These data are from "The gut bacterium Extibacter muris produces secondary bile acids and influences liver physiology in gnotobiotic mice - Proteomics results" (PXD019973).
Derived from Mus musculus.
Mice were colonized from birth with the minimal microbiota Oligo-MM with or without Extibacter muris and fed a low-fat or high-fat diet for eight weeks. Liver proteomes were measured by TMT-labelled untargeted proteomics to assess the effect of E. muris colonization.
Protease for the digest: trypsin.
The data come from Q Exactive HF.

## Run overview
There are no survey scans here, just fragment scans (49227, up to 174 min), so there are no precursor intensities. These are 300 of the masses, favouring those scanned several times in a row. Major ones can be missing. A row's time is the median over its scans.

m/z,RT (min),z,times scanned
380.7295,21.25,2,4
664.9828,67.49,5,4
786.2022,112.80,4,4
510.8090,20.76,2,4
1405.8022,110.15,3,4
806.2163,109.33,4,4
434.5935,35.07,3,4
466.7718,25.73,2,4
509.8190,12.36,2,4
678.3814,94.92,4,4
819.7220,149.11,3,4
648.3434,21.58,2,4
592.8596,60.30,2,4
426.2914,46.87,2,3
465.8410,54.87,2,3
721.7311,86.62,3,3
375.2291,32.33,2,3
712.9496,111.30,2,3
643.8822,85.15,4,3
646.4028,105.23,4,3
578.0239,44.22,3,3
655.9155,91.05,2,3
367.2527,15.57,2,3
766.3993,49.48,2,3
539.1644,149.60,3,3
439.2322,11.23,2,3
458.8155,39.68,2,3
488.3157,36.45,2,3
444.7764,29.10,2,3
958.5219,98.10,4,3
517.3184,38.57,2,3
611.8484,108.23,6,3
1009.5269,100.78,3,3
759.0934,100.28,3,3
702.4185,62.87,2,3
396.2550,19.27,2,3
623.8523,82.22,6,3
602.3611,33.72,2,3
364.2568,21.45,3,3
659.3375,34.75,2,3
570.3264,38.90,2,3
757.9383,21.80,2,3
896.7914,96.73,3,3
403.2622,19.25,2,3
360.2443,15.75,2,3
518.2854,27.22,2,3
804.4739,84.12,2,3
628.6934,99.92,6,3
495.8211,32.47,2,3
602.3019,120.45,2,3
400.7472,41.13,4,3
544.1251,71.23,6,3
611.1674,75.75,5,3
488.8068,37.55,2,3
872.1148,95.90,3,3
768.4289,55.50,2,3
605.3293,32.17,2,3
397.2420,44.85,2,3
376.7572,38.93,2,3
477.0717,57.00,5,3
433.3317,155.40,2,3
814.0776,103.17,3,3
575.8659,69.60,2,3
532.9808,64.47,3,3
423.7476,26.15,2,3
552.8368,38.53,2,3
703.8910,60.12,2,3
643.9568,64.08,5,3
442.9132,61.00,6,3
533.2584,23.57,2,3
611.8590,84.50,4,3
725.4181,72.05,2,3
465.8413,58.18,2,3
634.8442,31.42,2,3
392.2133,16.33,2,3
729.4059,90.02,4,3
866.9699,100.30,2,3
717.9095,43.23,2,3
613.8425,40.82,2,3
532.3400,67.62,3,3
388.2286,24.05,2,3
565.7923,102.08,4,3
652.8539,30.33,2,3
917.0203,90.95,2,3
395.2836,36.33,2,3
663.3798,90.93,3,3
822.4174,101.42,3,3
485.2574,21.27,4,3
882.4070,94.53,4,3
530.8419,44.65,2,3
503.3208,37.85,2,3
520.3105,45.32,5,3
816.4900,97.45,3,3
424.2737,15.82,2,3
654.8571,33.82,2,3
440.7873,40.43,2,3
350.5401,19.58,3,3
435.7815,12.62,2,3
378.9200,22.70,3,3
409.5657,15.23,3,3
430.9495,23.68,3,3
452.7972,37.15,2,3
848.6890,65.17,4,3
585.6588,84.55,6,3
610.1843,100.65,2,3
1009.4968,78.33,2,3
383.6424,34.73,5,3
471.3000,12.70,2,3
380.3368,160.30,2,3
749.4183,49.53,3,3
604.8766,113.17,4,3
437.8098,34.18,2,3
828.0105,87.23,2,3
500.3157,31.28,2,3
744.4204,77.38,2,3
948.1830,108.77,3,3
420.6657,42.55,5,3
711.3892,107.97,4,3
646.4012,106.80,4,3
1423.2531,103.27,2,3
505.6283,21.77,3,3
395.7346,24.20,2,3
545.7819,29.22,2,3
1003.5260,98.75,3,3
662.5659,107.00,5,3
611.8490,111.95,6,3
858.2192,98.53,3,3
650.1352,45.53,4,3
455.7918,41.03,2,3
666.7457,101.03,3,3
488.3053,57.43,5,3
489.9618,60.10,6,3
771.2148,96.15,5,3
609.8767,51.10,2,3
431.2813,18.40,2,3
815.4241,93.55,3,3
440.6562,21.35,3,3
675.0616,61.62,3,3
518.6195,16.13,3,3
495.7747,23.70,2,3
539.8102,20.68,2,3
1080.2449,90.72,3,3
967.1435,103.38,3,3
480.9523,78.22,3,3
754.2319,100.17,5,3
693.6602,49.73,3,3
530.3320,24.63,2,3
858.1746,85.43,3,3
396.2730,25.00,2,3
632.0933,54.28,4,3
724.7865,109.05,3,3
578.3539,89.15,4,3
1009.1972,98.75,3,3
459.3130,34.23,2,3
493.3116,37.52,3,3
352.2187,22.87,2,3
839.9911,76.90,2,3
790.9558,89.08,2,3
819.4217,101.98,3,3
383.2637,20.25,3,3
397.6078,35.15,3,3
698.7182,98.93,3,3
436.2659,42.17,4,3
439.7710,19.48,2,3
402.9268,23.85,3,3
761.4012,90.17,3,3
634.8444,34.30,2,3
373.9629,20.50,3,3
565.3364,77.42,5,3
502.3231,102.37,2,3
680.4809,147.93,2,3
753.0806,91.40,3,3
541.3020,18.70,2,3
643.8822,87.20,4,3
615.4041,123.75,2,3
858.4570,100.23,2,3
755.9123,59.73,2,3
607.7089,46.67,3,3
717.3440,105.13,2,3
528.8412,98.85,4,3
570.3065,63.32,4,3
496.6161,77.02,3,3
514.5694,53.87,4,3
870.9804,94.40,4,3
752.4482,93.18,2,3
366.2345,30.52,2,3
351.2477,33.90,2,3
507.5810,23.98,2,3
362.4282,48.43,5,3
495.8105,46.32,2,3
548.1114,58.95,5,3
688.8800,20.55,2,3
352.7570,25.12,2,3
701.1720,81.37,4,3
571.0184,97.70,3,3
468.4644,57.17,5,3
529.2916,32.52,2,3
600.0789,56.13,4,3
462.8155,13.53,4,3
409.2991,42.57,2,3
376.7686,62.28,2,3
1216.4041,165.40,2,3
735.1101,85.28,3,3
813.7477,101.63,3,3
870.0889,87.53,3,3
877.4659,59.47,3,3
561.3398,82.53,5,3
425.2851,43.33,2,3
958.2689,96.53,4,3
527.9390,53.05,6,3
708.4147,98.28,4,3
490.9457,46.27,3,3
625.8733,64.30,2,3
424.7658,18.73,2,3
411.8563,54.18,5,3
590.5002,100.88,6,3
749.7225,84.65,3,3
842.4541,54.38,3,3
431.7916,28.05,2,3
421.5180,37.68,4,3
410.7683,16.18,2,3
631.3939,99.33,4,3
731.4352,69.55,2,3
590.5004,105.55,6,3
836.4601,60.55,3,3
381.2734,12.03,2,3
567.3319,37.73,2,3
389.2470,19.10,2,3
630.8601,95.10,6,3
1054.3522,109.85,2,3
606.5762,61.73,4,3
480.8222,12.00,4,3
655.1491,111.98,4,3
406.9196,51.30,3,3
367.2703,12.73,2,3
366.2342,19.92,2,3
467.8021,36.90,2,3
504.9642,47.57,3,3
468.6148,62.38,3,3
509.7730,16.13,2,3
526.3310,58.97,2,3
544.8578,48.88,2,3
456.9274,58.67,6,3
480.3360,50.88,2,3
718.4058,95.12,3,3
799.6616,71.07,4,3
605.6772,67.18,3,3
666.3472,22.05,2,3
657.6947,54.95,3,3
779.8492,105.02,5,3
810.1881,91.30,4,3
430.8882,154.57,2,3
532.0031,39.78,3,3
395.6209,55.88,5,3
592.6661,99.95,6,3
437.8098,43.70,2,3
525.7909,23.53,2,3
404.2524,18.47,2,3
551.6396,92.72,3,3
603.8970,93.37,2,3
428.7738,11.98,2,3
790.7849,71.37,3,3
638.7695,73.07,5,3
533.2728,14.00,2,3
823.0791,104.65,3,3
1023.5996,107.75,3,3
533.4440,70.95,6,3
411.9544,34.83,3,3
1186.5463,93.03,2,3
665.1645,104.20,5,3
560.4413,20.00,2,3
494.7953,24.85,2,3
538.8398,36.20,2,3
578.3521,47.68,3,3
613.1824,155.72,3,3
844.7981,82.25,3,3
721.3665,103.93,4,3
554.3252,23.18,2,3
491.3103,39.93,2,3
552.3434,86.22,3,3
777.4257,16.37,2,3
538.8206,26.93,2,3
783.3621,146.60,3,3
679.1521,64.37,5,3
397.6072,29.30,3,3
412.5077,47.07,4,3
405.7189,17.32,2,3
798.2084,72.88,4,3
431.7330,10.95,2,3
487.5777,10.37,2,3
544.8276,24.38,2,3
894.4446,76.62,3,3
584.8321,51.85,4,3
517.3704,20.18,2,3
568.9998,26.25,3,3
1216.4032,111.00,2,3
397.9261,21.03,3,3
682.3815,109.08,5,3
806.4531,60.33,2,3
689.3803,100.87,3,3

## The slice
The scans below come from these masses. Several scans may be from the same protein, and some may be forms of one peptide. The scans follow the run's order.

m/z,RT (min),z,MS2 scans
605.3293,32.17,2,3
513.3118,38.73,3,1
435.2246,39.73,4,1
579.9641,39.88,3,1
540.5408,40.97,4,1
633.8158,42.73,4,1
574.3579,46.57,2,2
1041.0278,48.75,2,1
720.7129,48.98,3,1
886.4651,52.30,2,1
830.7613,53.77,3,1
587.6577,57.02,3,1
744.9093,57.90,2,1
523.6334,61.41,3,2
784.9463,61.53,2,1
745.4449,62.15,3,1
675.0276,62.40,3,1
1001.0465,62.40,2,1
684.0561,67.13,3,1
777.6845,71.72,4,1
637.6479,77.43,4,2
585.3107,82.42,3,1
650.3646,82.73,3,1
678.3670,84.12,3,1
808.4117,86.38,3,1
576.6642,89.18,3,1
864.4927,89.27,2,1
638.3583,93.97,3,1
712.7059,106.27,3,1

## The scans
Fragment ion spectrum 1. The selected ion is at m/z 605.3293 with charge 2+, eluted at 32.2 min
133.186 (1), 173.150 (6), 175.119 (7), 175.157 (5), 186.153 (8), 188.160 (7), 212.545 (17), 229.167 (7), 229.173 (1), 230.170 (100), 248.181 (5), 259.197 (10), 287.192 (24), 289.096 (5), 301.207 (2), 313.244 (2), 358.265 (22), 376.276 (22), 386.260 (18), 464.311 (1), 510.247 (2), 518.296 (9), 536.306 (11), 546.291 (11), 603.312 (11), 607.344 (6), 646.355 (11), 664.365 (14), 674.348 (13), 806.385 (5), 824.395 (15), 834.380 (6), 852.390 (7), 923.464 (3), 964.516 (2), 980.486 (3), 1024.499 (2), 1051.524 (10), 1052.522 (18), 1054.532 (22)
Proposed sequence: [TMT6plex]-GVC[Carbamidomethyl]GAC[Carbamidomethyl]K[TMT6plex] [secure]
Ions assigned: 230.170 -> intact tag | 259.197 -> a1 | 287.192 -> b1 | 289.096 -> int. C[Carbamidomethyl]GA | 358.265 -> a2 | 376.276 -> y1 | 386.260 -> b2 | 518.296 -> a3 | 536.306 -> y2 | 546.291 -> b3 | 603.312 -> b4 | 607.344 -> y3 | 646.355 -> y4-H2O | 664.365 -> y4 | 674.348 -> b5 | 806.385 -> a6 | 824.395 -> y5 | 834.380 -> b6 | 923.464 -> y6

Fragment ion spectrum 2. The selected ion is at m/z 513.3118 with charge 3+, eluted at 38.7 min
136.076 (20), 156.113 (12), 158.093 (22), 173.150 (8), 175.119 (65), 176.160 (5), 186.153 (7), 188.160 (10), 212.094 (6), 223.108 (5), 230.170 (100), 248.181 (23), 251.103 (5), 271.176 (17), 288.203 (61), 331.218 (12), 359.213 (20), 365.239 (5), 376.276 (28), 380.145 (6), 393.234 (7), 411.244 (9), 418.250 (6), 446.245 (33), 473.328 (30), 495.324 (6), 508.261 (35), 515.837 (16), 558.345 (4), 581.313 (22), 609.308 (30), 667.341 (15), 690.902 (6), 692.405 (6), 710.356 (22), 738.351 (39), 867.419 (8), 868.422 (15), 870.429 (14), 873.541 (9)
Proposed sequence: [TMT6plex]-YN[Deamidated]AEK[TMT6plex]PK[TMT6plex] [secure]
Ions assigned: 136.076 -> immonium Y | 230.170 -> intact tag | 365.239 -> a1 | 376.276 -> y1 | 393.234 -> b1 | 473.328 -> y2 | 508.261 -> b2 | 515.837 -> y5²⁺

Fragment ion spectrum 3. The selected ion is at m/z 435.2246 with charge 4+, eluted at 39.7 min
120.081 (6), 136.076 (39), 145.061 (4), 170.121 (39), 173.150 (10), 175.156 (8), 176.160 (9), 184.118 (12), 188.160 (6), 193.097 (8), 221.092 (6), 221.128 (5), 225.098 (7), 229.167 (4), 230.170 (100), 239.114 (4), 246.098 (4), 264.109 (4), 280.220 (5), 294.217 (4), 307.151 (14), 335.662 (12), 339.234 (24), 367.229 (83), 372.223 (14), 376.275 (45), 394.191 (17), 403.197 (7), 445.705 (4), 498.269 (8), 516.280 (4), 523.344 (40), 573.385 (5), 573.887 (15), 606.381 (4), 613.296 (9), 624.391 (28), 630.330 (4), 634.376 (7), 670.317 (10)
Proposed sequence: [TMT6plex]-HMN[Deamidated]GYGSHTFK[TMT6plex] [secure]
Ions assigned: 120.081 -> immonium F | 136.076 -> immonium Y | 145.061 -> int. GS | 184.118 -> b1²⁺ | 193.097 -> int. GY-CO | 221.092 -> int. GY | 225.098 -> int. SH | 230.170 -> intact tag | 239.114 -> int. HT | 307.151 -> b3²⁺ | 335.662 -> b4²⁺ | 339.234 -> a1 | 367.229 -> b1 | 372.223 -> y4-H2O²⁺ | 376.275 -> y1 | 445.705 -> b6²⁺ | 498.269 -> b2 | 523.344 -> y2 | 606.381 -> y3-H2O | 613.296 -> b3 | 624.391 -> y3 | 670.317 -> b4

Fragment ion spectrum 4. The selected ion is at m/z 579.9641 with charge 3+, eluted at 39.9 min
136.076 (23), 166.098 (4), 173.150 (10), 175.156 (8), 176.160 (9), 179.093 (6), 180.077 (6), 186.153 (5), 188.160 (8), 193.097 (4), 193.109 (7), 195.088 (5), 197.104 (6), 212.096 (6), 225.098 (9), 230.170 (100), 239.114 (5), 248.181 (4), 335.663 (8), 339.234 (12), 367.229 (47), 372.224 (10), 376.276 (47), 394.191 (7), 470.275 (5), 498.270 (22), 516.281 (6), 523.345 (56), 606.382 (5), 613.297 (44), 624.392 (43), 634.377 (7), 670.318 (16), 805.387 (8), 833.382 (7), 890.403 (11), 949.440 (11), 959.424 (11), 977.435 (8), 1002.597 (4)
Same neutral mass as scan 3, in a different charge state and at about the same time. The peaks in common include scan 3's b1, b2, b3, b4, b4²⁺, y1, y2 and y3.
Proposed sequence: [TMT6plex]-HMN[Deamidated]GYGSHTFK[TMT6plex] [secure]
Ions assigned: 136.076 -> immonium Y | 197.104 -> int. SH-CO | 225.098 -> int. SH | 230.170 -> intact tag | 239.114 -> int. HT | 335.663 -> b4²⁺ | 339.234 -> a1 | 367.229 -> b1 | 372.224 -> y4-H2O²⁺ | 376.276 -> y1 | 470.275 -> a2 | 498.270 -> b2 | 523.345 -> y2 | 606.382 -> y3-H2O | 613.297 -> b3 | 624.392 -> y3 | 670.318 -> b4 | 805.387 -> a5 | 833.382 -> b5 | 890.403 -> b6 | 949.440 -> a7 | 959.424 -> b7-H2O | 977.435 -> b7

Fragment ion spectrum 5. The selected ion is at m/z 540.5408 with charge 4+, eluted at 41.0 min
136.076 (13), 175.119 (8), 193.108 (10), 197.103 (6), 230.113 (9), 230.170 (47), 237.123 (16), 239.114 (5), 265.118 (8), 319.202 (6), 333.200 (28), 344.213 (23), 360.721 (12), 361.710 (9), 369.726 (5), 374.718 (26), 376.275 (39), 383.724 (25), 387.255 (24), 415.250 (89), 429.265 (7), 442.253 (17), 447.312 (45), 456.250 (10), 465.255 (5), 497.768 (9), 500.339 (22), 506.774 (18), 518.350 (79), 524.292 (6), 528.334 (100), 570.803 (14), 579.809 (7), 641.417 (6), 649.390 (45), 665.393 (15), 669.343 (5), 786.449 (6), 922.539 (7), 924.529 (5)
Proposed sequence: [TMT6plex]-NAIHTYTQAGSHMAAK[TMT6plex] [secure]
Ions assigned: 136.076 -> immonium Y | 230.113 -> int. TQ | 230.170 -> intact tag | 237.123 -> int. TY-CO | 239.114 -> int. HT | 265.118 -> int. TY | 333.200 -> b4²⁺ | 344.213 -> b1 | 374.718 -> b5-H2O²⁺ | 376.275 -> y1 | 383.724 -> b5²⁺ | 387.255 -> a2 | 415.250 -> b2 | 447.312 -> y2 | 456.250 -> b6-H2O²⁺ | 465.255 -> b6²⁺ | 500.339 -> a3 | 506.774 -> b7-H2O²⁺ | 518.350 -> y3 | 528.334 -> b3 | 570.803 -> b8-H2O²⁺ | 579.809 -> b8²⁺ | 649.390 -> y4 | 665.393 -> b4 | 786.449 -> y5

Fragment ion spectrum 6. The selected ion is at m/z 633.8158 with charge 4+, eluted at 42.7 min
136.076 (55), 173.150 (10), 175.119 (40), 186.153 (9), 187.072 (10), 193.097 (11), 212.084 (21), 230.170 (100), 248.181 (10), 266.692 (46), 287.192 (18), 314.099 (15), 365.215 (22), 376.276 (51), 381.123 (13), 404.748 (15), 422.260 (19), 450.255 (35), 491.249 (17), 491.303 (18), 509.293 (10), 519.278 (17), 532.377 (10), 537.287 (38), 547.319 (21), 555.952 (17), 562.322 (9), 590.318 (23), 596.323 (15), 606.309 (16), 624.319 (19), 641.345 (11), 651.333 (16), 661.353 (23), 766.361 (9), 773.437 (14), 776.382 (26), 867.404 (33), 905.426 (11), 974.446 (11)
Proposed sequence: [TMT6plex]-GYSSQDAEEQDREFEK[TMT6plex]R [secure]
Ions assigned: 136.076 -> immonium Y | 175.119 -> y1 | 187.072 -> int. DA | 230.170 -> intact tag | 266.692 -> y2²⁺ | 287.192 -> b1 | 365.215 -> y6³⁺ | 404.748 -> y4²⁺ | 422.260 -> a2 | 450.255 -> b2 | 509.293 -> a3 | 519.278 -> b3-H2O | 532.377 -> y2 | 537.287 -> b3 | 547.319 -> y6²⁺ | 555.952 -> y11³⁺ | 596.323 -> y7-NH3²⁺ | 606.309 -> b4-H2O | 624.319 -> b4 | 867.404 -> b6

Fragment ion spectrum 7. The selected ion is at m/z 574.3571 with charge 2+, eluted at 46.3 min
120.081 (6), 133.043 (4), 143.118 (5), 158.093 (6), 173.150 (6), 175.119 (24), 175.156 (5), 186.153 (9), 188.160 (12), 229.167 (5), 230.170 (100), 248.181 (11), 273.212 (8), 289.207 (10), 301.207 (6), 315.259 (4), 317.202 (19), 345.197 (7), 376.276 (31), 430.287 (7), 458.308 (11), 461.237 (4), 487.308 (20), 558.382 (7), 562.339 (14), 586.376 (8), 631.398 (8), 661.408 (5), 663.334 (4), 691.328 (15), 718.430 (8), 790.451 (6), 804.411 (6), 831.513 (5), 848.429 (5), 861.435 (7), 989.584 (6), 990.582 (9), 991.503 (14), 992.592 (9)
Proposed sequence: [TMT6plex]-SLGVGEK[TMT6plex] [secure]
Ions assigned: 230.170 -> intact tag | 289.207 -> a1 | 317.202 -> b1 | 376.276 -> y1 | 430.287 -> b2 | 487.308 -> b3 | 558.382 -> a4 | 562.339 -> y3 | 586.376 -> b4 | 661.408 -> y4 | 718.430 -> y5 | 831.513 -> y6
Further peaks fit a co-eluting peptide: [TMT6plex]-AC[Carbamidomethyl]TELGIR (2+, m/z 574.82): 175.119 -> y1 | 458.308 -> y4 | 461.237 -> b2 | 691.328 -> b4 | 804.411 -> b5 | 848.429 -> y7 | 861.435 -> b6

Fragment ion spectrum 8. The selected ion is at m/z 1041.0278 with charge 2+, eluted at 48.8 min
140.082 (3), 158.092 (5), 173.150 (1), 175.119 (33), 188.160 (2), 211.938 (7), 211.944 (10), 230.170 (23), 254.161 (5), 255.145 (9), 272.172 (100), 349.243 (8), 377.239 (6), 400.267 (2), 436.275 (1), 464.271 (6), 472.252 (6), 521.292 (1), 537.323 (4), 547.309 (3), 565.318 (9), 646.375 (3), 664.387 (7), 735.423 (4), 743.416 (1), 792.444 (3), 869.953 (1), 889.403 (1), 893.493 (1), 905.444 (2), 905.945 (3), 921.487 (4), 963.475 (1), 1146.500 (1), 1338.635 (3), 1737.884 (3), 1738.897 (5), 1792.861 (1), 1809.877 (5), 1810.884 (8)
Proposed sequence: [TMT6plex]-FSTVAGESGSADTVRDPR [secure]
Ions assigned: 158.092 -> y1-NH3 | 175.119 -> y1 | 230.170 -> intact tag | 254.161 -> y2-H2O | 255.145 -> y2-NH3 | 272.172 -> y2 | 349.243 -> a1 | 377.239 -> b1 | 436.275 -> a2 | 464.271 -> b2 | 472.252 -> int. DTVR | 537.323 -> a3 | 547.309 -> b3-H2O | 565.318 -> b3 | 646.375 -> b4-H2O | 664.387 -> b4 | 735.423 -> b5 | 743.416 -> y6 | 792.444 -> b6 | 893.493 -> a7 | 905.444 -> b16²⁺ | 905.945 -> b16²⁺ M+1 | 921.487 -> b7 | 1338.635 -> b12 | 1792.861 -> b16-NH3 | 1809.877 -> b16 | 1810.884 -> b16 M+1

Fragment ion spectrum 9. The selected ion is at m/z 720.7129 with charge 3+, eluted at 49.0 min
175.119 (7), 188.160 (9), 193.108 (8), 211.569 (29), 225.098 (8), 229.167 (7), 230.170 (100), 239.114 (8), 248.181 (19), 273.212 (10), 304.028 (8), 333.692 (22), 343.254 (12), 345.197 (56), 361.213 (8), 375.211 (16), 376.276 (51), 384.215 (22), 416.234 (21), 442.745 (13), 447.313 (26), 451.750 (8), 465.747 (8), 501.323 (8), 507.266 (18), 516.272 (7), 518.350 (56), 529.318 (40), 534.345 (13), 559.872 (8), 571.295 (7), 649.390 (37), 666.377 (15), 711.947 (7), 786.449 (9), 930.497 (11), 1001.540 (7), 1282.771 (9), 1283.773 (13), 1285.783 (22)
Compared with scan 5, this peptide measures about 0.98 Da heavier. The peaks in common include that scan's y1, y2, y3, y4 and y5. Shifted by that mass, divided by the ion's charge: scan 5's b1 to 345.197, b2 to 416.234, b3 to 529.318, b4 to 666.377, b4²⁺ to 333.692.
Proposed sequence: [TMT6plex]-N[Deamidated]AIHTYTQAGSHMAAK[TMT6plex] [secure]
Ions assigned: 225.098 -> int. SH | 230.170 -> intact tag | 239.114 -> int. HT | 333.692 -> b4²⁺ | 345.197 -> b1 | 375.211 -> b5-H2O²⁺ | 376.276 -> y1 | 384.215 -> b5²⁺ | 416.234 -> b2 | 447.313 -> y2 | 465.747 -> b6²⁺ | 501.323 -> a3 | 507.266 -> b7-H2O²⁺ | 516.272 -> b7²⁺ | 518.350 -> y3 | 529.318 -> b3 | 571.295 -> b8-H2O²⁺ | 649.390 -> y4 | 666.377 -> b4 | 786.449 -> y5 | 1001.540 -> y8

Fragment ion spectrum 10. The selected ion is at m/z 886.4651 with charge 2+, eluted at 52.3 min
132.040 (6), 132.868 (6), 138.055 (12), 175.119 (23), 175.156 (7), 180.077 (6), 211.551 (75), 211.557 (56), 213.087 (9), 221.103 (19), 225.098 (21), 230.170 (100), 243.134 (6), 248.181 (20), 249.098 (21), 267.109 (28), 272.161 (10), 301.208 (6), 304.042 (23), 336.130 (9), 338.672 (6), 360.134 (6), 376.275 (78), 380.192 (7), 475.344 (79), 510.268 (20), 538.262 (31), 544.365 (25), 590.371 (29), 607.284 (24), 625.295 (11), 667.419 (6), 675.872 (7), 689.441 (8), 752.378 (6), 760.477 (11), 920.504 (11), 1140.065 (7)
Proposed sequence: SALEHSVQC[Carbamidomethyl]AVDVK[TMT6plex] [secure]
Ions assigned: 230.170 -> intact tag | 272.161 -> b3 | 360.134 -> int. QC[Carbamidomethyl]A | 376.275 -> y1 | 380.192 -> int. LEH | 475.344 -> y2 | 510.268 -> a5 | 538.262 -> b5 | 590.371 -> y3 | 607.284 -> b6-H2O | 625.295 -> b6 | 689.441 -> y4 | 760.477 -> y5 | 920.504 -> y6

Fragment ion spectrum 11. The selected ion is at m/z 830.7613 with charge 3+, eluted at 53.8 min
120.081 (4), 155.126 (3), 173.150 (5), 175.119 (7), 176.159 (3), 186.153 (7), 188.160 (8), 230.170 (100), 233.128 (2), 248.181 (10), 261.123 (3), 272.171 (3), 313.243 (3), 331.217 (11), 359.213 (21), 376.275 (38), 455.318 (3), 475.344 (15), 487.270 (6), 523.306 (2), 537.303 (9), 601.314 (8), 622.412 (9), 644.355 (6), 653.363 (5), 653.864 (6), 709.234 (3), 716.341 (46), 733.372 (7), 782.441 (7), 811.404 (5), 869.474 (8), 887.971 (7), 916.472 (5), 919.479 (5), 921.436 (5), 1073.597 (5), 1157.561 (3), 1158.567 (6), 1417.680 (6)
Proposed sequence: [TMT6plex]-EQNDK[TMT6plex]PYC[Carbamidomethyl]QSC[Carbamidomethyl]FVK[TMT6plex] [secure]
Ions assigned: 120.081 -> immonium F | 230.170 -> intact tag | 233.128 -> int. PY-CO | 261.123 -> int. PY | 331.217 -> a1 | 359.213 -> b1 | 376.275 -> y1 | 455.318 -> int. K[TMT6plex]P | 475.344 -> y2 | 487.270 -> b2 | 537.303 -> b5²⁺ | 601.314 -> b3 | 622.412 -> y3 | 716.341 -> b4 | 782.441 -> y4 | 811.404 -> b9²⁺ | 869.474 -> y5 | 887.971 -> y10²⁺ | 1073.597 -> b5 | 1157.561 -> y7 | 1417.680 -> y9

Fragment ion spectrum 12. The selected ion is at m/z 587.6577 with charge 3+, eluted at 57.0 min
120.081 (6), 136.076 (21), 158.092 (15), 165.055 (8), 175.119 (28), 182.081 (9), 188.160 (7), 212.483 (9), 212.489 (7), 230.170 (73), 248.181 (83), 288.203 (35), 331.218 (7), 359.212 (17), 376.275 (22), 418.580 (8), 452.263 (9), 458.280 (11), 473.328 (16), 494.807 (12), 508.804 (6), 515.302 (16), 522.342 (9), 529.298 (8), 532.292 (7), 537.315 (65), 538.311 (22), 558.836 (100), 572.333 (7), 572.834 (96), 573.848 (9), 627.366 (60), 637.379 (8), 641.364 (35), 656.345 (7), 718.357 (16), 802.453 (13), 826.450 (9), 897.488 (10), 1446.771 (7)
Proposed sequence: unassigned

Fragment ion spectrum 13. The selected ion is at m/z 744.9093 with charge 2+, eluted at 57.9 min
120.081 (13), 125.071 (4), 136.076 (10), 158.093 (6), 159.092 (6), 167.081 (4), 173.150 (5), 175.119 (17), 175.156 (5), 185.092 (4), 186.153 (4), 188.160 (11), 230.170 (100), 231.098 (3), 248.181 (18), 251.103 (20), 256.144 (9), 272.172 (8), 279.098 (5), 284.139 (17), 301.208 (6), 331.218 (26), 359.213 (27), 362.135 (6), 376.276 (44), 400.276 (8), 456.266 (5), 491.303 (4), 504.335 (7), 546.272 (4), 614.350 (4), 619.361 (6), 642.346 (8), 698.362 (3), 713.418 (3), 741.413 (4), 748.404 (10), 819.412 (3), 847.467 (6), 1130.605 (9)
Proposed sequence: [TMT6plex]-EPWVEQDK[TMT6plex] [secure]
Ions assigned: 159.092 -> immonium W | 230.170 -> intact tag | 331.218 -> a1 | 359.213 -> b1 | 376.276 -> y1 | 456.266 -> b2 | 491.303 -> y2 | 614.350 -> a3 | 619.361 -> y3 | 642.346 -> b3 | 713.418 -> a4 | 741.413 -> b4 | 748.404 -> y4 | 847.467 -> y5 | 1130.605 -> y7

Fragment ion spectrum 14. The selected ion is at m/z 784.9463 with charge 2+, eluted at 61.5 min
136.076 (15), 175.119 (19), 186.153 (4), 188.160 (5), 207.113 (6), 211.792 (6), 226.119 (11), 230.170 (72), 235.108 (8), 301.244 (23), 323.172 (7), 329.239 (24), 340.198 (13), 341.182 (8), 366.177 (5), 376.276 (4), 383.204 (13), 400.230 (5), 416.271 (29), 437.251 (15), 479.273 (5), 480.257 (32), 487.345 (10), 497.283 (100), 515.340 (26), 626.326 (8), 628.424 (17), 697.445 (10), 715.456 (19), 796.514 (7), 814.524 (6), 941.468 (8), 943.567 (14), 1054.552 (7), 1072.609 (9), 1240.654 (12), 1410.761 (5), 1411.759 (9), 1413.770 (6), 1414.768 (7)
Proposed sequence: [TMT6plex]-VSVISVEEPPQR [secure]
Ions assigned: 175.119 -> y1 | 226.119 -> int. PQ | 230.170 -> intact tag | 301.244 -> a1 | 323.172 -> int. PPQ | 329.239 -> b1 | 383.204 -> y3-NH3 | 400.230 -> y3 | 416.271 -> b2 | 479.273 -> y4-H2O | 480.257 -> y4-NH3 | 487.345 -> a3 | 497.283 -> y4 | 515.340 -> b3 | 626.326 -> y5 | 628.424 -> b4 | 697.445 -> b5-H2O | 715.456 -> b5 | 796.514 -> b6-H2O | 814.524 -> b6 | 941.468 -> y8 | 943.567 -> b7 | 1054.552 -> y9 | 1072.609 -> b8 | 1240.654 -> y11

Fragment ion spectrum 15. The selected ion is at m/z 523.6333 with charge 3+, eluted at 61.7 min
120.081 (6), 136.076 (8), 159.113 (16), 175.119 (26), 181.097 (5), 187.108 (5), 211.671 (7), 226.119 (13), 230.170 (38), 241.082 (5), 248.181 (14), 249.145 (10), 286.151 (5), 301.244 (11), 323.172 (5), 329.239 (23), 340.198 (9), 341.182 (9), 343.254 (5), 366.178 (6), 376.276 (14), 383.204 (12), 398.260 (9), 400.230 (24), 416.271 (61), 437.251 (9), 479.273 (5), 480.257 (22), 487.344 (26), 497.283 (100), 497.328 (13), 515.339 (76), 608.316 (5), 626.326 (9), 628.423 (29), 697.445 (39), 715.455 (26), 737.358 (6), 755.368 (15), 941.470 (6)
Same neutral mass as scan 14, in a different charge state and at about the same time. The peaks in common include that scan's b3, b4, b5, y1, y3, y4, y5 and y8.
Proposed sequence: [TMT6plex]-VSVISVEEPPQR [secure]
Ions assigned: 159.113 -> int. SV-CO | 175.119 -> y1 | 187.108 -> int. SV | 226.119 -> int. PQ | 230.170 -> intact tag | 249.145 -> y4²⁺ | 286.151 -> y2-NH3 | 301.244 -> a1 | 323.172 -> int. PPQ | 329.239 -> b1 | 383.204 -> y3-NH3 | 398.260 -> b2-H2O | 400.230 -> y3 | 416.271 -> b2 | 479.273 -> y4-H2O | 480.257 -> y4-NH3 | 487.344 -> a3 | 497.283 -> y4 | 497.328 -> b3-H2O | 515.339 -> b3 | 608.316 -> y5-H2O | 626.326 -> y5 | 628.423 -> b4 | 697.445 -> b5-H2O | 715.455 -> b5 | 737.358 -> y6-H2O | 755.368 -> y6 | 941.470 -> y8

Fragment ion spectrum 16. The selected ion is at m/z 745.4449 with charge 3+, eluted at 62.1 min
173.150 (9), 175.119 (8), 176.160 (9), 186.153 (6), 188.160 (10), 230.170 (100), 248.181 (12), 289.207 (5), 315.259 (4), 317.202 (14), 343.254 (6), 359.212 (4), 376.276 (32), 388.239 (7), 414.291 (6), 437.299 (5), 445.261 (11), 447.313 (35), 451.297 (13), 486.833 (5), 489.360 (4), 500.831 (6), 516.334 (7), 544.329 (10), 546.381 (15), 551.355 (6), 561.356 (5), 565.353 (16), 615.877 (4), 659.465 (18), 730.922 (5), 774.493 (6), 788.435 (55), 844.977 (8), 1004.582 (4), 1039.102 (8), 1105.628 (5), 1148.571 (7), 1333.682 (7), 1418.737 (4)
Proposed sequence: [TMT6plex]-SAGVK[TMT6plex]VETTEDLVAK[TMT6plex] [secure]
Ions assigned: 230.170 -> intact tag | 289.207 -> a1 | 317.202 -> b1 | 376.276 -> y1 | 388.239 -> b2 | 445.261 -> b3 | 447.313 -> y2 | 451.297 -> b5²⁺ | 500.831 -> b6²⁺ | 516.334 -> a4 | 544.329 -> b4 | 546.381 -> y3 | 565.353 -> b7²⁺ | 615.877 -> b8²⁺ | 659.465 -> y4 | 730.922 -> b10²⁺ | 774.493 -> y5 | 788.435 -> b11²⁺ | 844.977 -> b12²⁺ | 1004.582 -> y7 | 1105.628 -> y8

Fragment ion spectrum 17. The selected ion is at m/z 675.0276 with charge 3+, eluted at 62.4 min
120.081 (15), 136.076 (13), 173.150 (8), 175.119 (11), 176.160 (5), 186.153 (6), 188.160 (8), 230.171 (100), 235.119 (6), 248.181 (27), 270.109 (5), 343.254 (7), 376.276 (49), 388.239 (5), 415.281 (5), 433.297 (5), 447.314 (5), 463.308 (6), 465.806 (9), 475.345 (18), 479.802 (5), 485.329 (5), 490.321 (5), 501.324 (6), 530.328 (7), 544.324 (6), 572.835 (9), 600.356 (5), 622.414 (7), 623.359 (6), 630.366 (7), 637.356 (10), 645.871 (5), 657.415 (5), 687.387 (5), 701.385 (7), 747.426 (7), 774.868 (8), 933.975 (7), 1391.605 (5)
Proposed sequence: [TMT6plex]-SALEHSVQC[Carbamidomethyl]AVDVK[TMT6plex] plus a sodium ion in place of a proton (+21.982 Da), site not determined [uncertain]
Ions assigned: 230.171 -> intact tag | 376.276 -> y1 | 388.239 -> b2 | 475.345 -> y2 | 501.324 -> b3 | 630.366 -> b4 | 774.868 -> b12²⁺

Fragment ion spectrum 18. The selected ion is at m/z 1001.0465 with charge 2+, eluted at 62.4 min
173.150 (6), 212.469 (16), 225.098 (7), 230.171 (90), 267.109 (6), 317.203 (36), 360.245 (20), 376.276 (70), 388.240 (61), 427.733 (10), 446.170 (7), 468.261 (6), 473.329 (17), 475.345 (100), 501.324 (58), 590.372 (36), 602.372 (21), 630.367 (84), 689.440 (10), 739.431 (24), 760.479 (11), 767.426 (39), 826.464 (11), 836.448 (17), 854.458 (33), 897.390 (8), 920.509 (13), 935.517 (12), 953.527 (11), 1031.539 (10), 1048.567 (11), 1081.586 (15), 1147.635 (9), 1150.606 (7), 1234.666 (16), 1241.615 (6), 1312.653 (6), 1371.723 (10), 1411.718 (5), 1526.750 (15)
Compared with scan 10, the neutral mass is about 229.16 Da heavier. Shared peaks include that scan's y1, y2, y3, y4, y5 and y6. Shifted by that mass: that scan's b3 to 501.324, b5 to 767.426, b6 to 854.458.
Proposed sequence: [TMT6plex]-SALEHSVQC[Carbamidomethyl]AVDVK[TMT6plex] [secure]
Ions assigned: 225.098 -> int. HS | 230.171 -> intact tag | 267.109 -> int. EH | 317.203 -> b1 | 360.245 -> a2 | 376.276 -> y1 | 388.240 -> b2 | 446.170 -> int. C[Carbamidomethyl]AVD | 468.261 -> b7-H2O²⁺ | 473.329 -> a3 | 475.345 -> y2 | 501.324 -> b3 | 590.372 -> y3 | 602.372 -> a4 | 630.367 -> b4 | 689.440 -> y4 | 739.431 -> a5 | 760.479 -> y5 | 767.426 -> b5 | 826.464 -> a6 | 836.448 -> b6-H2O | 854.458 -> b6 | 920.509 -> y6 | 935.517 -> b7-H2O | 953.527 -> b7 | 1031.539 -> y7-NH3 | 1048.567 -> y7 | 1081.586 -> b8 | 1147.635 -> y8 | 1234.666 -> y9 | 1241.615 -> b9 | 1312.653 -> b10 | 1371.723 -> y10 | 1411.718 -> b11 | 1526.750 -> b12

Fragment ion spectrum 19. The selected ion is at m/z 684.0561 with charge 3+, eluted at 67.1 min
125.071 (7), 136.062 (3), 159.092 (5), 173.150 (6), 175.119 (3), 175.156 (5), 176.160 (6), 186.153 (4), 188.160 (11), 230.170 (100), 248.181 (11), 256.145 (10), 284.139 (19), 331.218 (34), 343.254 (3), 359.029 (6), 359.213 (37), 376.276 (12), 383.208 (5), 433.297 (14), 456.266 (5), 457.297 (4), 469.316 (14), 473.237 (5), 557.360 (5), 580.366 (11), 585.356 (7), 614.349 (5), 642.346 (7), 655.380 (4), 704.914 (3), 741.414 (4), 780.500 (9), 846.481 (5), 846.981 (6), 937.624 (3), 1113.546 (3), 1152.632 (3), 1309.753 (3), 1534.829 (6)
Against scan 13, this peptide measures about 561.34 Da heavier. Shared peaks include scan 13's b1, b2, b3, b4 and y1. Shifted by that mass: scan 13's y4 to 1309.753 (y7 here).
Proposed sequence: [TMT6plex]-EPWVEQDK[TMT6plex]FGK[TMT6plex] [secure]
Ions assigned: 159.092 -> immonium W | 230.170 -> intact tag | 256.145 -> int. PW-CO | 284.139 -> int. PW | 331.218 -> a1 | 359.213 -> b1 | 376.276 -> y1 | 383.208 -> int. PWV | 433.297 -> y2 | 456.266 -> b2 | 469.316 -> y4²⁺ | 580.366 -> y3 | 614.349 -> a3 | 642.346 -> b3 | 655.380 -> y7²⁺ | 704.914 -> y8²⁺ | 741.414 -> b4 | 846.481 -> y10²⁺ | 846.981 -> y10²⁺ M+1 | 937.624 -> y4 | 1113.546 -> b7 | 1309.753 -> y7

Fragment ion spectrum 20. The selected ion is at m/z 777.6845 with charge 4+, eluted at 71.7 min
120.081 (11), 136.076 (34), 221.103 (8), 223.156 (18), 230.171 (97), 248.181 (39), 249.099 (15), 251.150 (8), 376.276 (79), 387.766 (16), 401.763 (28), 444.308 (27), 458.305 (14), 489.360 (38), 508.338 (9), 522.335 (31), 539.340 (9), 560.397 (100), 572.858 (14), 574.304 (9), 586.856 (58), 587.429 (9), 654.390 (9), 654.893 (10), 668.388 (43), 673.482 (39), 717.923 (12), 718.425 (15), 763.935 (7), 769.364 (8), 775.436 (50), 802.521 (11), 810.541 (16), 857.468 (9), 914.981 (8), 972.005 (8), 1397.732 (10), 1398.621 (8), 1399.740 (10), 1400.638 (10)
Proposed sequence: [TMT6plex]-K[TMT6plex]SQIQEYVDYN[Deamidated]GGAGVQHIALK[TMT6plex] with an M+1 precursor [probable]
Ions assigned: 136.076 -> immonium Y | 223.156 -> int. HI-CO | 230.171 -> intact tag | 251.150 -> int. HI | 376.276 -> y1 | 401.763 -> b3²⁺ | 458.305 -> b4²⁺ | 489.360 -> y2 | 522.335 -> b5²⁺ | 539.340 -> y8-NH3²⁺ | 560.397 -> y3 | 586.856 -> b6²⁺ | 587.429 -> b1 | 668.388 -> b7²⁺ | 673.482 -> y4 | 717.923 -> b8²⁺ | 718.425 -> b8²⁺ M+1 | 775.436 -> b9²⁺ | 802.521 -> b3 | 810.541 -> y5

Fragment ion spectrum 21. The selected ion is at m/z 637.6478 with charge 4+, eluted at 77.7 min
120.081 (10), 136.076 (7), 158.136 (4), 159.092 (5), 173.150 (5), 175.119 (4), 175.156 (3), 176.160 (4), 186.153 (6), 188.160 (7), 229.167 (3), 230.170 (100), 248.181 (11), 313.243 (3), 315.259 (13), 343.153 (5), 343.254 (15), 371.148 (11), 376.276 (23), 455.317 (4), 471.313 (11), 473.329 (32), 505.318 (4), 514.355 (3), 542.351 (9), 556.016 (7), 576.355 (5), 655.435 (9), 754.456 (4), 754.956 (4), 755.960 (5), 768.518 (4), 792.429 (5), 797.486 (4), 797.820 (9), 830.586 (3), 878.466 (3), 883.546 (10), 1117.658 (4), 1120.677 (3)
Proposed sequence: [TMT6plex]-IQALLDK[TMT6plex]YNAEK[TMT6plex]PK[TMT6plex] [secure]
Ions assigned: 136.076 -> immonium Y | 230.170 -> intact tag | 315.259 -> a1 | 343.254 -> b1 | 376.276 -> y1 | 455.317 -> y2-H2O | 471.313 -> b2 | 473.329 -> y2 | 514.355 -> a3 | 542.351 -> b3 | 655.435 -> b4 | 768.518 -> b5 | 830.586 -> y3 | 883.546 -> b6

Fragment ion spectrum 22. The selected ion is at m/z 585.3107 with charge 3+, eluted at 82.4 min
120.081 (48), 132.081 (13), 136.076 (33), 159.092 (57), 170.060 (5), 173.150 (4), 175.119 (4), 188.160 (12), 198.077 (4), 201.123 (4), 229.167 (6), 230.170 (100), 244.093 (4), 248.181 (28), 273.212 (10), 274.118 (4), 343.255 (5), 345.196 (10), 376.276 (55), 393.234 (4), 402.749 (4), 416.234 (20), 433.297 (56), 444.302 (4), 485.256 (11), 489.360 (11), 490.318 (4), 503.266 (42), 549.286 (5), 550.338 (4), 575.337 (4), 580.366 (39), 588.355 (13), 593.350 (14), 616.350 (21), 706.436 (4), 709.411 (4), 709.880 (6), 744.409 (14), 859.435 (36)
Proposed sequence: [TMT6plex]-DASLQDWEFGK[TMT6plex] [secure]
Ions assigned: 120.081 -> immonium F | 159.092 -> immonium W | 201.123 -> int. SL | 230.170 -> intact tag | 244.093 -> int. QD | 345.196 -> b1 | 376.276 -> y1 | 416.234 -> b2 | 433.297 -> y2 | 485.256 -> b3-H2O | 503.266 -> b3 | 580.366 -> y3 | 588.355 -> a4 | 616.350 -> b4 | 709.411 -> y4 | 744.409 -> b5 | 859.435 -> b6

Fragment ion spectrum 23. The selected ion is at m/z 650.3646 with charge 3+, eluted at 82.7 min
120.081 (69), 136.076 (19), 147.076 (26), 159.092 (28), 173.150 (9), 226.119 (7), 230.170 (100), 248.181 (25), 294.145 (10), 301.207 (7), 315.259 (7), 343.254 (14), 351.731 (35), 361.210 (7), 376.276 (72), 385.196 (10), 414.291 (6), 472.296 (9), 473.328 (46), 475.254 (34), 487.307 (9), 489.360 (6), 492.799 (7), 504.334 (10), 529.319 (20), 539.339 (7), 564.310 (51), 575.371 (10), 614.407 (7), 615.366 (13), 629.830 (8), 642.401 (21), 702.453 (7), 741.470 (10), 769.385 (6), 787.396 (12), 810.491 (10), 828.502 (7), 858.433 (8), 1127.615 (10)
Proposed sequence: [TMT6plex]-K[TMT6plex]DYFDMFAPK[TMT6plex] [secure]
Ions assigned: 120.081 -> immonium F | 136.076 -> immonium Y | 230.170 -> intact tag | 351.731 -> b2²⁺ | 376.276 -> y1 | 473.328 -> y2 | 564.310 -> b5²⁺ | 629.830 -> b6²⁺ | 702.453 -> b2 | 1127.615 -> b5

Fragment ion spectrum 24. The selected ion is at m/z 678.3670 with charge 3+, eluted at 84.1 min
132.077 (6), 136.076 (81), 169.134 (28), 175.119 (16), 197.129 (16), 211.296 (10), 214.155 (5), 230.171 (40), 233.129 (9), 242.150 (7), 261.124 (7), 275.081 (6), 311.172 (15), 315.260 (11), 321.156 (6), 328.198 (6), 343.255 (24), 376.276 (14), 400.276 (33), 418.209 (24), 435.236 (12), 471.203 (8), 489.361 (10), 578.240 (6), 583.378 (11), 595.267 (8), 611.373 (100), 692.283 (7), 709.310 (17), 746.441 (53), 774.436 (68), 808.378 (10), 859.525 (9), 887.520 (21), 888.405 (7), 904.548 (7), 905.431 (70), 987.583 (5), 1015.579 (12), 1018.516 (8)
Proposed sequence: [TMT6plex]-LGPNYLQIPVNC[Carbamidomethyl]PYR [secure]
Ions assigned: 136.076 -> immonium Y | 169.134 -> int. PV-CO | 175.119 -> y1 | 197.129 -> int. PV | 214.155 -> int. LQ-CO | 230.171 -> intact tag | 233.129 -> int. PY-CO | 242.150 -> int. LQ | 261.124 -> int. PY | 275.081 -> int. NC[Carbamidomethyl] | 311.172 -> int. PVN | 315.260 -> a1 | 321.156 -> y2-NH3 | 343.255 -> b1 | 400.276 -> b2 | 418.209 -> y3-NH3 | 435.236 -> y3 | 471.203 -> int. PVNC[Carbamidomethyl] | 578.240 -> y4-NH3 | 583.378 -> a4 | 595.267 -> y4 | 611.373 -> b4 | 692.283 -> y5-NH3 | 709.310 -> y5 | 746.441 -> a5 | 774.436 -> b5 | 808.378 -> y6 | 859.525 -> a6 | 887.520 -> b6 | 888.405 -> y7-NH3 | 905.431 -> y7 | 987.583 -> a7 | 1015.579 -> b7 | 1018.516 -> y8

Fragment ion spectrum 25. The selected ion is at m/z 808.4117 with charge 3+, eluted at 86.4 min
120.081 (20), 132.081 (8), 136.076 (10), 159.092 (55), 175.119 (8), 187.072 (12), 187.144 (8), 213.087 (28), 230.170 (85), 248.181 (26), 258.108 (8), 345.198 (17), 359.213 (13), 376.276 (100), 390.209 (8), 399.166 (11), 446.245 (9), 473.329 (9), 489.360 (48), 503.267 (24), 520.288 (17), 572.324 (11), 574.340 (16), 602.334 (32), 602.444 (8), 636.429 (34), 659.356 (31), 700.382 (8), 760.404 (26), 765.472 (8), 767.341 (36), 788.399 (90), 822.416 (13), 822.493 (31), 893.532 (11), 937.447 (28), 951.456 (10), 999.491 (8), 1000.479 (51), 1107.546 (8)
Proposed sequence: [TMT6plex]-ESGVGEPDWSGAEAGEFLK[TMT6plex] [secure]
Ions assigned: 120.081 -> immonium F | 159.092 -> immonium W | 187.072 -> int. GE | 213.087 -> int. PD | 230.170 -> intact tag | 258.108 -> int. GAE | 359.213 -> b1 | 376.276 -> y1 | 399.166 -> int. PDW | 446.245 -> b2 | 489.360 -> y2 | 503.267 -> b3 | 574.340 -> a4 | 602.334 -> b4 | 636.429 -> y3 | 659.356 -> b5 | 760.404 -> a6 | 765.472 -> y4 | 788.399 -> b6 | 822.493 -> y5 | 893.532 -> y6 | 1000.479 -> b8

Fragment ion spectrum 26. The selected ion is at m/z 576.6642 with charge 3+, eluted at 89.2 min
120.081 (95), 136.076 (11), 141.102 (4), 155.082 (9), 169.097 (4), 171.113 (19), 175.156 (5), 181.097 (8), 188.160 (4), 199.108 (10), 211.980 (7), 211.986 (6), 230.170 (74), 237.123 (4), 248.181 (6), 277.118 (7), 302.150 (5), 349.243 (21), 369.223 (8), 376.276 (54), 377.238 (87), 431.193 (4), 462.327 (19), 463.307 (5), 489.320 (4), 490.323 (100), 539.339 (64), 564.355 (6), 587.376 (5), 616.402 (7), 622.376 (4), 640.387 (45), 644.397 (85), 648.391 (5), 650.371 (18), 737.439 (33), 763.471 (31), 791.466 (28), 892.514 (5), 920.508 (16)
Proposed sequence: [TMT6plex]-FLPGFEAPTYK[TMT6plex] [secure]
Ions assigned: 120.081 -> immonium F | 136.076 -> immonium Y | 141.102 -> int. AP-CO | 155.082 -> int. PG | 169.097 -> int. AP | 171.113 -> int. PT-CO | 181.097 -> int. PT-H2O | 199.108 -> int. PT | 230.170 -> intact tag | 277.118 -> int. FE | 302.150 -> int. PGF | 349.243 -> a1 | 369.223 -> y4²⁺ | 376.276 -> y1 | 377.238 -> b1 | 431.193 -> int. PGFE | 462.327 -> a2 | 490.323 -> b2 | 539.339 -> y2 | 587.376 -> b3 | 616.402 -> a4 | 622.376 -> y3-H2O | 640.387 -> y3 | 644.397 -> b4 | 737.439 -> y4 | 763.471 -> a5 | 791.466 -> b5 | 892.514 -> a6 | 920.508 -> b6

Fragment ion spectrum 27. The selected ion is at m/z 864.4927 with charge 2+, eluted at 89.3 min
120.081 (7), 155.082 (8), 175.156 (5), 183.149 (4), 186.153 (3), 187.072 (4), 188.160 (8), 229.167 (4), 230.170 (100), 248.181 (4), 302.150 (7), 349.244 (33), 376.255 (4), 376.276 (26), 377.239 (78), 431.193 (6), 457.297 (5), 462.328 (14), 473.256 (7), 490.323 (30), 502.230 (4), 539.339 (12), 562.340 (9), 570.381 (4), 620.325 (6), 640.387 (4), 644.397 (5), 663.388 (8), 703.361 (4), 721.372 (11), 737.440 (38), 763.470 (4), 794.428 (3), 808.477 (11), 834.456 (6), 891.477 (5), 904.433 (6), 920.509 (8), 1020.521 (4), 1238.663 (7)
The same neutral mass as scan 26, in a different charge state and at about the same time. The peaks in common include scan 26's b1, b2, b4, b6, y1, y2, y3 and y4.
Proposed sequence: [TMT6plex]-FLPGFEAPTYK[TMT6plex] [secure]
Ions assigned: 120.081 -> immonium F | 155.082 -> int. PG | 230.170 -> intact tag | 302.150 -> int. PGF | 349.244 -> a1 | 376.276 -> y1 | 377.239 -> b1 | 431.193 -> int. PGFE | 462.328 -> a2 | 490.323 -> b2 | 502.230 -> int. PGFEA | 539.339 -> y2 | 640.387 -> y3 | 644.397 -> b4 | 737.440 -> y4 | 808.477 -> y5 | 920.509 -> b6 | 1238.663 -> y9

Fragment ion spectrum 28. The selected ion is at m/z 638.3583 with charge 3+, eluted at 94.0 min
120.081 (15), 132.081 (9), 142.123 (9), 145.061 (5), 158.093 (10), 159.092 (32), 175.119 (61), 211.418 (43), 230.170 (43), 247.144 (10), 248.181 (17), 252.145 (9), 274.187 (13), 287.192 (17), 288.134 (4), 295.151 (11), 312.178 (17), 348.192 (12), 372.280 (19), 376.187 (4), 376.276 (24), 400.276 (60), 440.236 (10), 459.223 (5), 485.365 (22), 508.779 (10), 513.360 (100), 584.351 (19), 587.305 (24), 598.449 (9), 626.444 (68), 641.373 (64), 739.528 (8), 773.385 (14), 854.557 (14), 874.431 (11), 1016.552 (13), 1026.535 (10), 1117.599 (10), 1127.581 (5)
Proposed sequence: [TMT6plex]-GLLLLDGQTWFQHR [secure]
Ions assigned: 120.081 -> immonium F | 158.093 -> y1-NH3 | 159.092 -> immonium W | 175.119 -> y1 | 230.170 -> intact tag | 287.192 -> b1 | 288.134 -> int. TW | 295.151 -> y2-NH3 | 312.178 -> y2 | 372.280 -> a2 | 400.276 -> b2 | 440.236 -> y3 | 485.365 -> a3 | 513.360 -> b3 | 587.305 -> y4 | 598.449 -> a4 | 626.444 -> b4 | 739.528 -> b5 | 773.385 -> y5 | 854.557 -> b6 | 874.431 -> y6

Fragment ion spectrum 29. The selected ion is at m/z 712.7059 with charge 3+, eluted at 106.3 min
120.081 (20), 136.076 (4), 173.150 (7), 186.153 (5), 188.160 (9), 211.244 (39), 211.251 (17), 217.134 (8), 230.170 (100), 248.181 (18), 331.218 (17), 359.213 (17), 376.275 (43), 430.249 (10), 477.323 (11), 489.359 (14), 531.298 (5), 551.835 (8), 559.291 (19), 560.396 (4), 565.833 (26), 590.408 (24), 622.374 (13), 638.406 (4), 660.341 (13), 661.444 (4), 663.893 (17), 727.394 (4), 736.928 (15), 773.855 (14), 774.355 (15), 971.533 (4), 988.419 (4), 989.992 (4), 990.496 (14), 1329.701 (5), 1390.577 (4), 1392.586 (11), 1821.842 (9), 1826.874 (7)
Proposed sequence: [TMT6plex]-EAETFPFNPFDLTK[TMT6plex] + a sodium ion in place of a proton (+21.982 Da) (site open) [probable]
Ions assigned: 120.081 -> immonium F | 230.170 -> intact tag | 331.218 -> a1 | 359.213 -> b1 | 376.275 -> y1 | 430.249 -> b2 | 477.323 -> y2 | 531.298 -> a3 | 559.291 -> b3 | 590.408 -> y3 | 660.341 -> b4 | 971.533 -> y6 | 1329.701 -> y9

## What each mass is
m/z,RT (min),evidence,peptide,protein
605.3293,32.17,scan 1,[TMT6plex]-GVC[Carbamidomethyl]GAC[Carbamidomethyl]K[TMT6plex],Pxn
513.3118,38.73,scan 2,[TMT6plex]-YN[Deamidated]AEK[TMT6plex]PK[TMT6plex],Cat
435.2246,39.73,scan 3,[TMT6plex]-HMN[Deamidated]GYGSHTFK[TMT6plex],Cat
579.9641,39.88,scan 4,[TMT6plex]-HMN[Deamidated]GYGSHTFK[TMT6plex],Cat
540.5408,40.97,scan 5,[TMT6plex]-NAIHTYTQAGSHMAAK[TMT6plex],Cat
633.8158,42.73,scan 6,[TMT6plex]-GYSSQDAEEQDREFEK[TMT6plex]R,Tnks1bp1
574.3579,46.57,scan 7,[TMT6plex]-SLGVGEK[TMT6plex],Tnks1bp1
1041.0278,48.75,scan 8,[TMT6plex]-FSTVAGESGSADTVRDPR,a variant or close relative of Cat
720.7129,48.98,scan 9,[TMT6plex]-N[Deamidated]AIHTYTQAGSHMAAK[TMT6plex],Cat
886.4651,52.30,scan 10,SALEHSVQC[Carbamidomethyl]AVDVK[TMT6plex],Cat
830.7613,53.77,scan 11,[TMT6plex]-EQNDK[TMT6plex]PYC[Carbamidomethyl]QSC[Carbamidomethyl]FVK[TMT6plex],Pxn
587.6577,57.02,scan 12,no label,-
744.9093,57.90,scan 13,[TMT6plex]-EPWVEQDK[TMT6plex],Hpd
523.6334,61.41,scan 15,[TMT6plex]-VSVISVEEPPQR,Etfb
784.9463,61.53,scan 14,[TMT6plex]-VSVISVEEPPQR,Etfb
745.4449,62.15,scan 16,[TMT6plex]-SAGVK[TMT6plex]VETTEDLVAK[TMT6plex],Etfb
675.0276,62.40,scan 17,"[TMT6plex]-SALEHSVQC[Carbamidomethyl]AVDVK[TMT6plex], carrying a sodium ion in place of a proton (+21.982 Da) at an undetermined site (only a guess)","Cat, if the peptide is right"
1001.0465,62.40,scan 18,[TMT6plex]-SALEHSVQC[Carbamidomethyl]AVDVK[TMT6plex],Cat
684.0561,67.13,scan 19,[TMT6plex]-EPWVEQDK[TMT6plex]FGK[TMT6plex],Hpd
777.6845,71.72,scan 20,[TMT6plex]-K[TMT6plex]SQIQEYVDYN[Deamidated]GGAGVQHIALK[TMT6plex] with an M+1 precursor,Hpd
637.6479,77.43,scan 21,[TMT6plex]-IQALLDK[TMT6plex]YNAEK[TMT6plex]PK[TMT6plex],Cat
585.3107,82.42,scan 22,[TMT6plex]-DASLQDWEFGK[TMT6plex],Tnks1bp1
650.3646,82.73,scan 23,[TMT6plex]-K[TMT6plex]DYFDMFAPK[TMT6plex],Pxn
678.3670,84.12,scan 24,[TMT6plex]-LGPNYLQIPVNC[Carbamidomethyl]PYR,Cat
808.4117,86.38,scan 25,[TMT6plex]-ESGVGEPDWSGAEAGEFLK[TMT6plex],Tnks1bp1
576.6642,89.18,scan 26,[TMT6plex]-FLPGFEAPTYK[TMT6plex],Hpd
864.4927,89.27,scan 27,[TMT6plex]-FLPGFEAPTYK[TMT6plex],Hpd
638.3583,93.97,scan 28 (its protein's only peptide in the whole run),[TMT6plex]-GLLLLDGQTWFQHR,Cyp4a12b (rests on one peptide)
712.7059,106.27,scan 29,"[TMT6plex]-EAETFPFNPFDLTK[TMT6plex] plus a sodium ion in place of a proton (+21.982 Da), site not determined",Cat

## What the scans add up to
- Scans 1, 11 and 23: 3 peptides of Paxillin (Pxn, Q8VI36). These scans cover residues 356-362, 466-475 and 575-588 of its 591 residues.
- Scans 2, 3, 4, 5, 8, 9, 10, 18, 21, 24 and 29: 8 peptides of Catalase (Cat, P24270) or of its close relatives. Scan 17 may belong here too.
- Scans 6, 7, 22 and 25: 4 peptides of 182 kDa tankyrase-1-binding protein (Tnks1bp1, P58871). These scans cover residues 874-884, 909-925, 1212-1218 and 1245-1263 of its 1720 residues.
- Scans 13, 19, 20, 26 and 27: 4 peptides of 4-hydroxyphenylpyruvate dioxygenase (Hpd, P49429). These scans cover residues 120-130, 156-166 and 249-270 of its 393 residues.
- Scans 14, 15 and 16: 2 peptides of Electron transfer flavoprotein subunit beta (Etfb, Q9DCW4). These scans cover residues 222-248 of its 255 residues.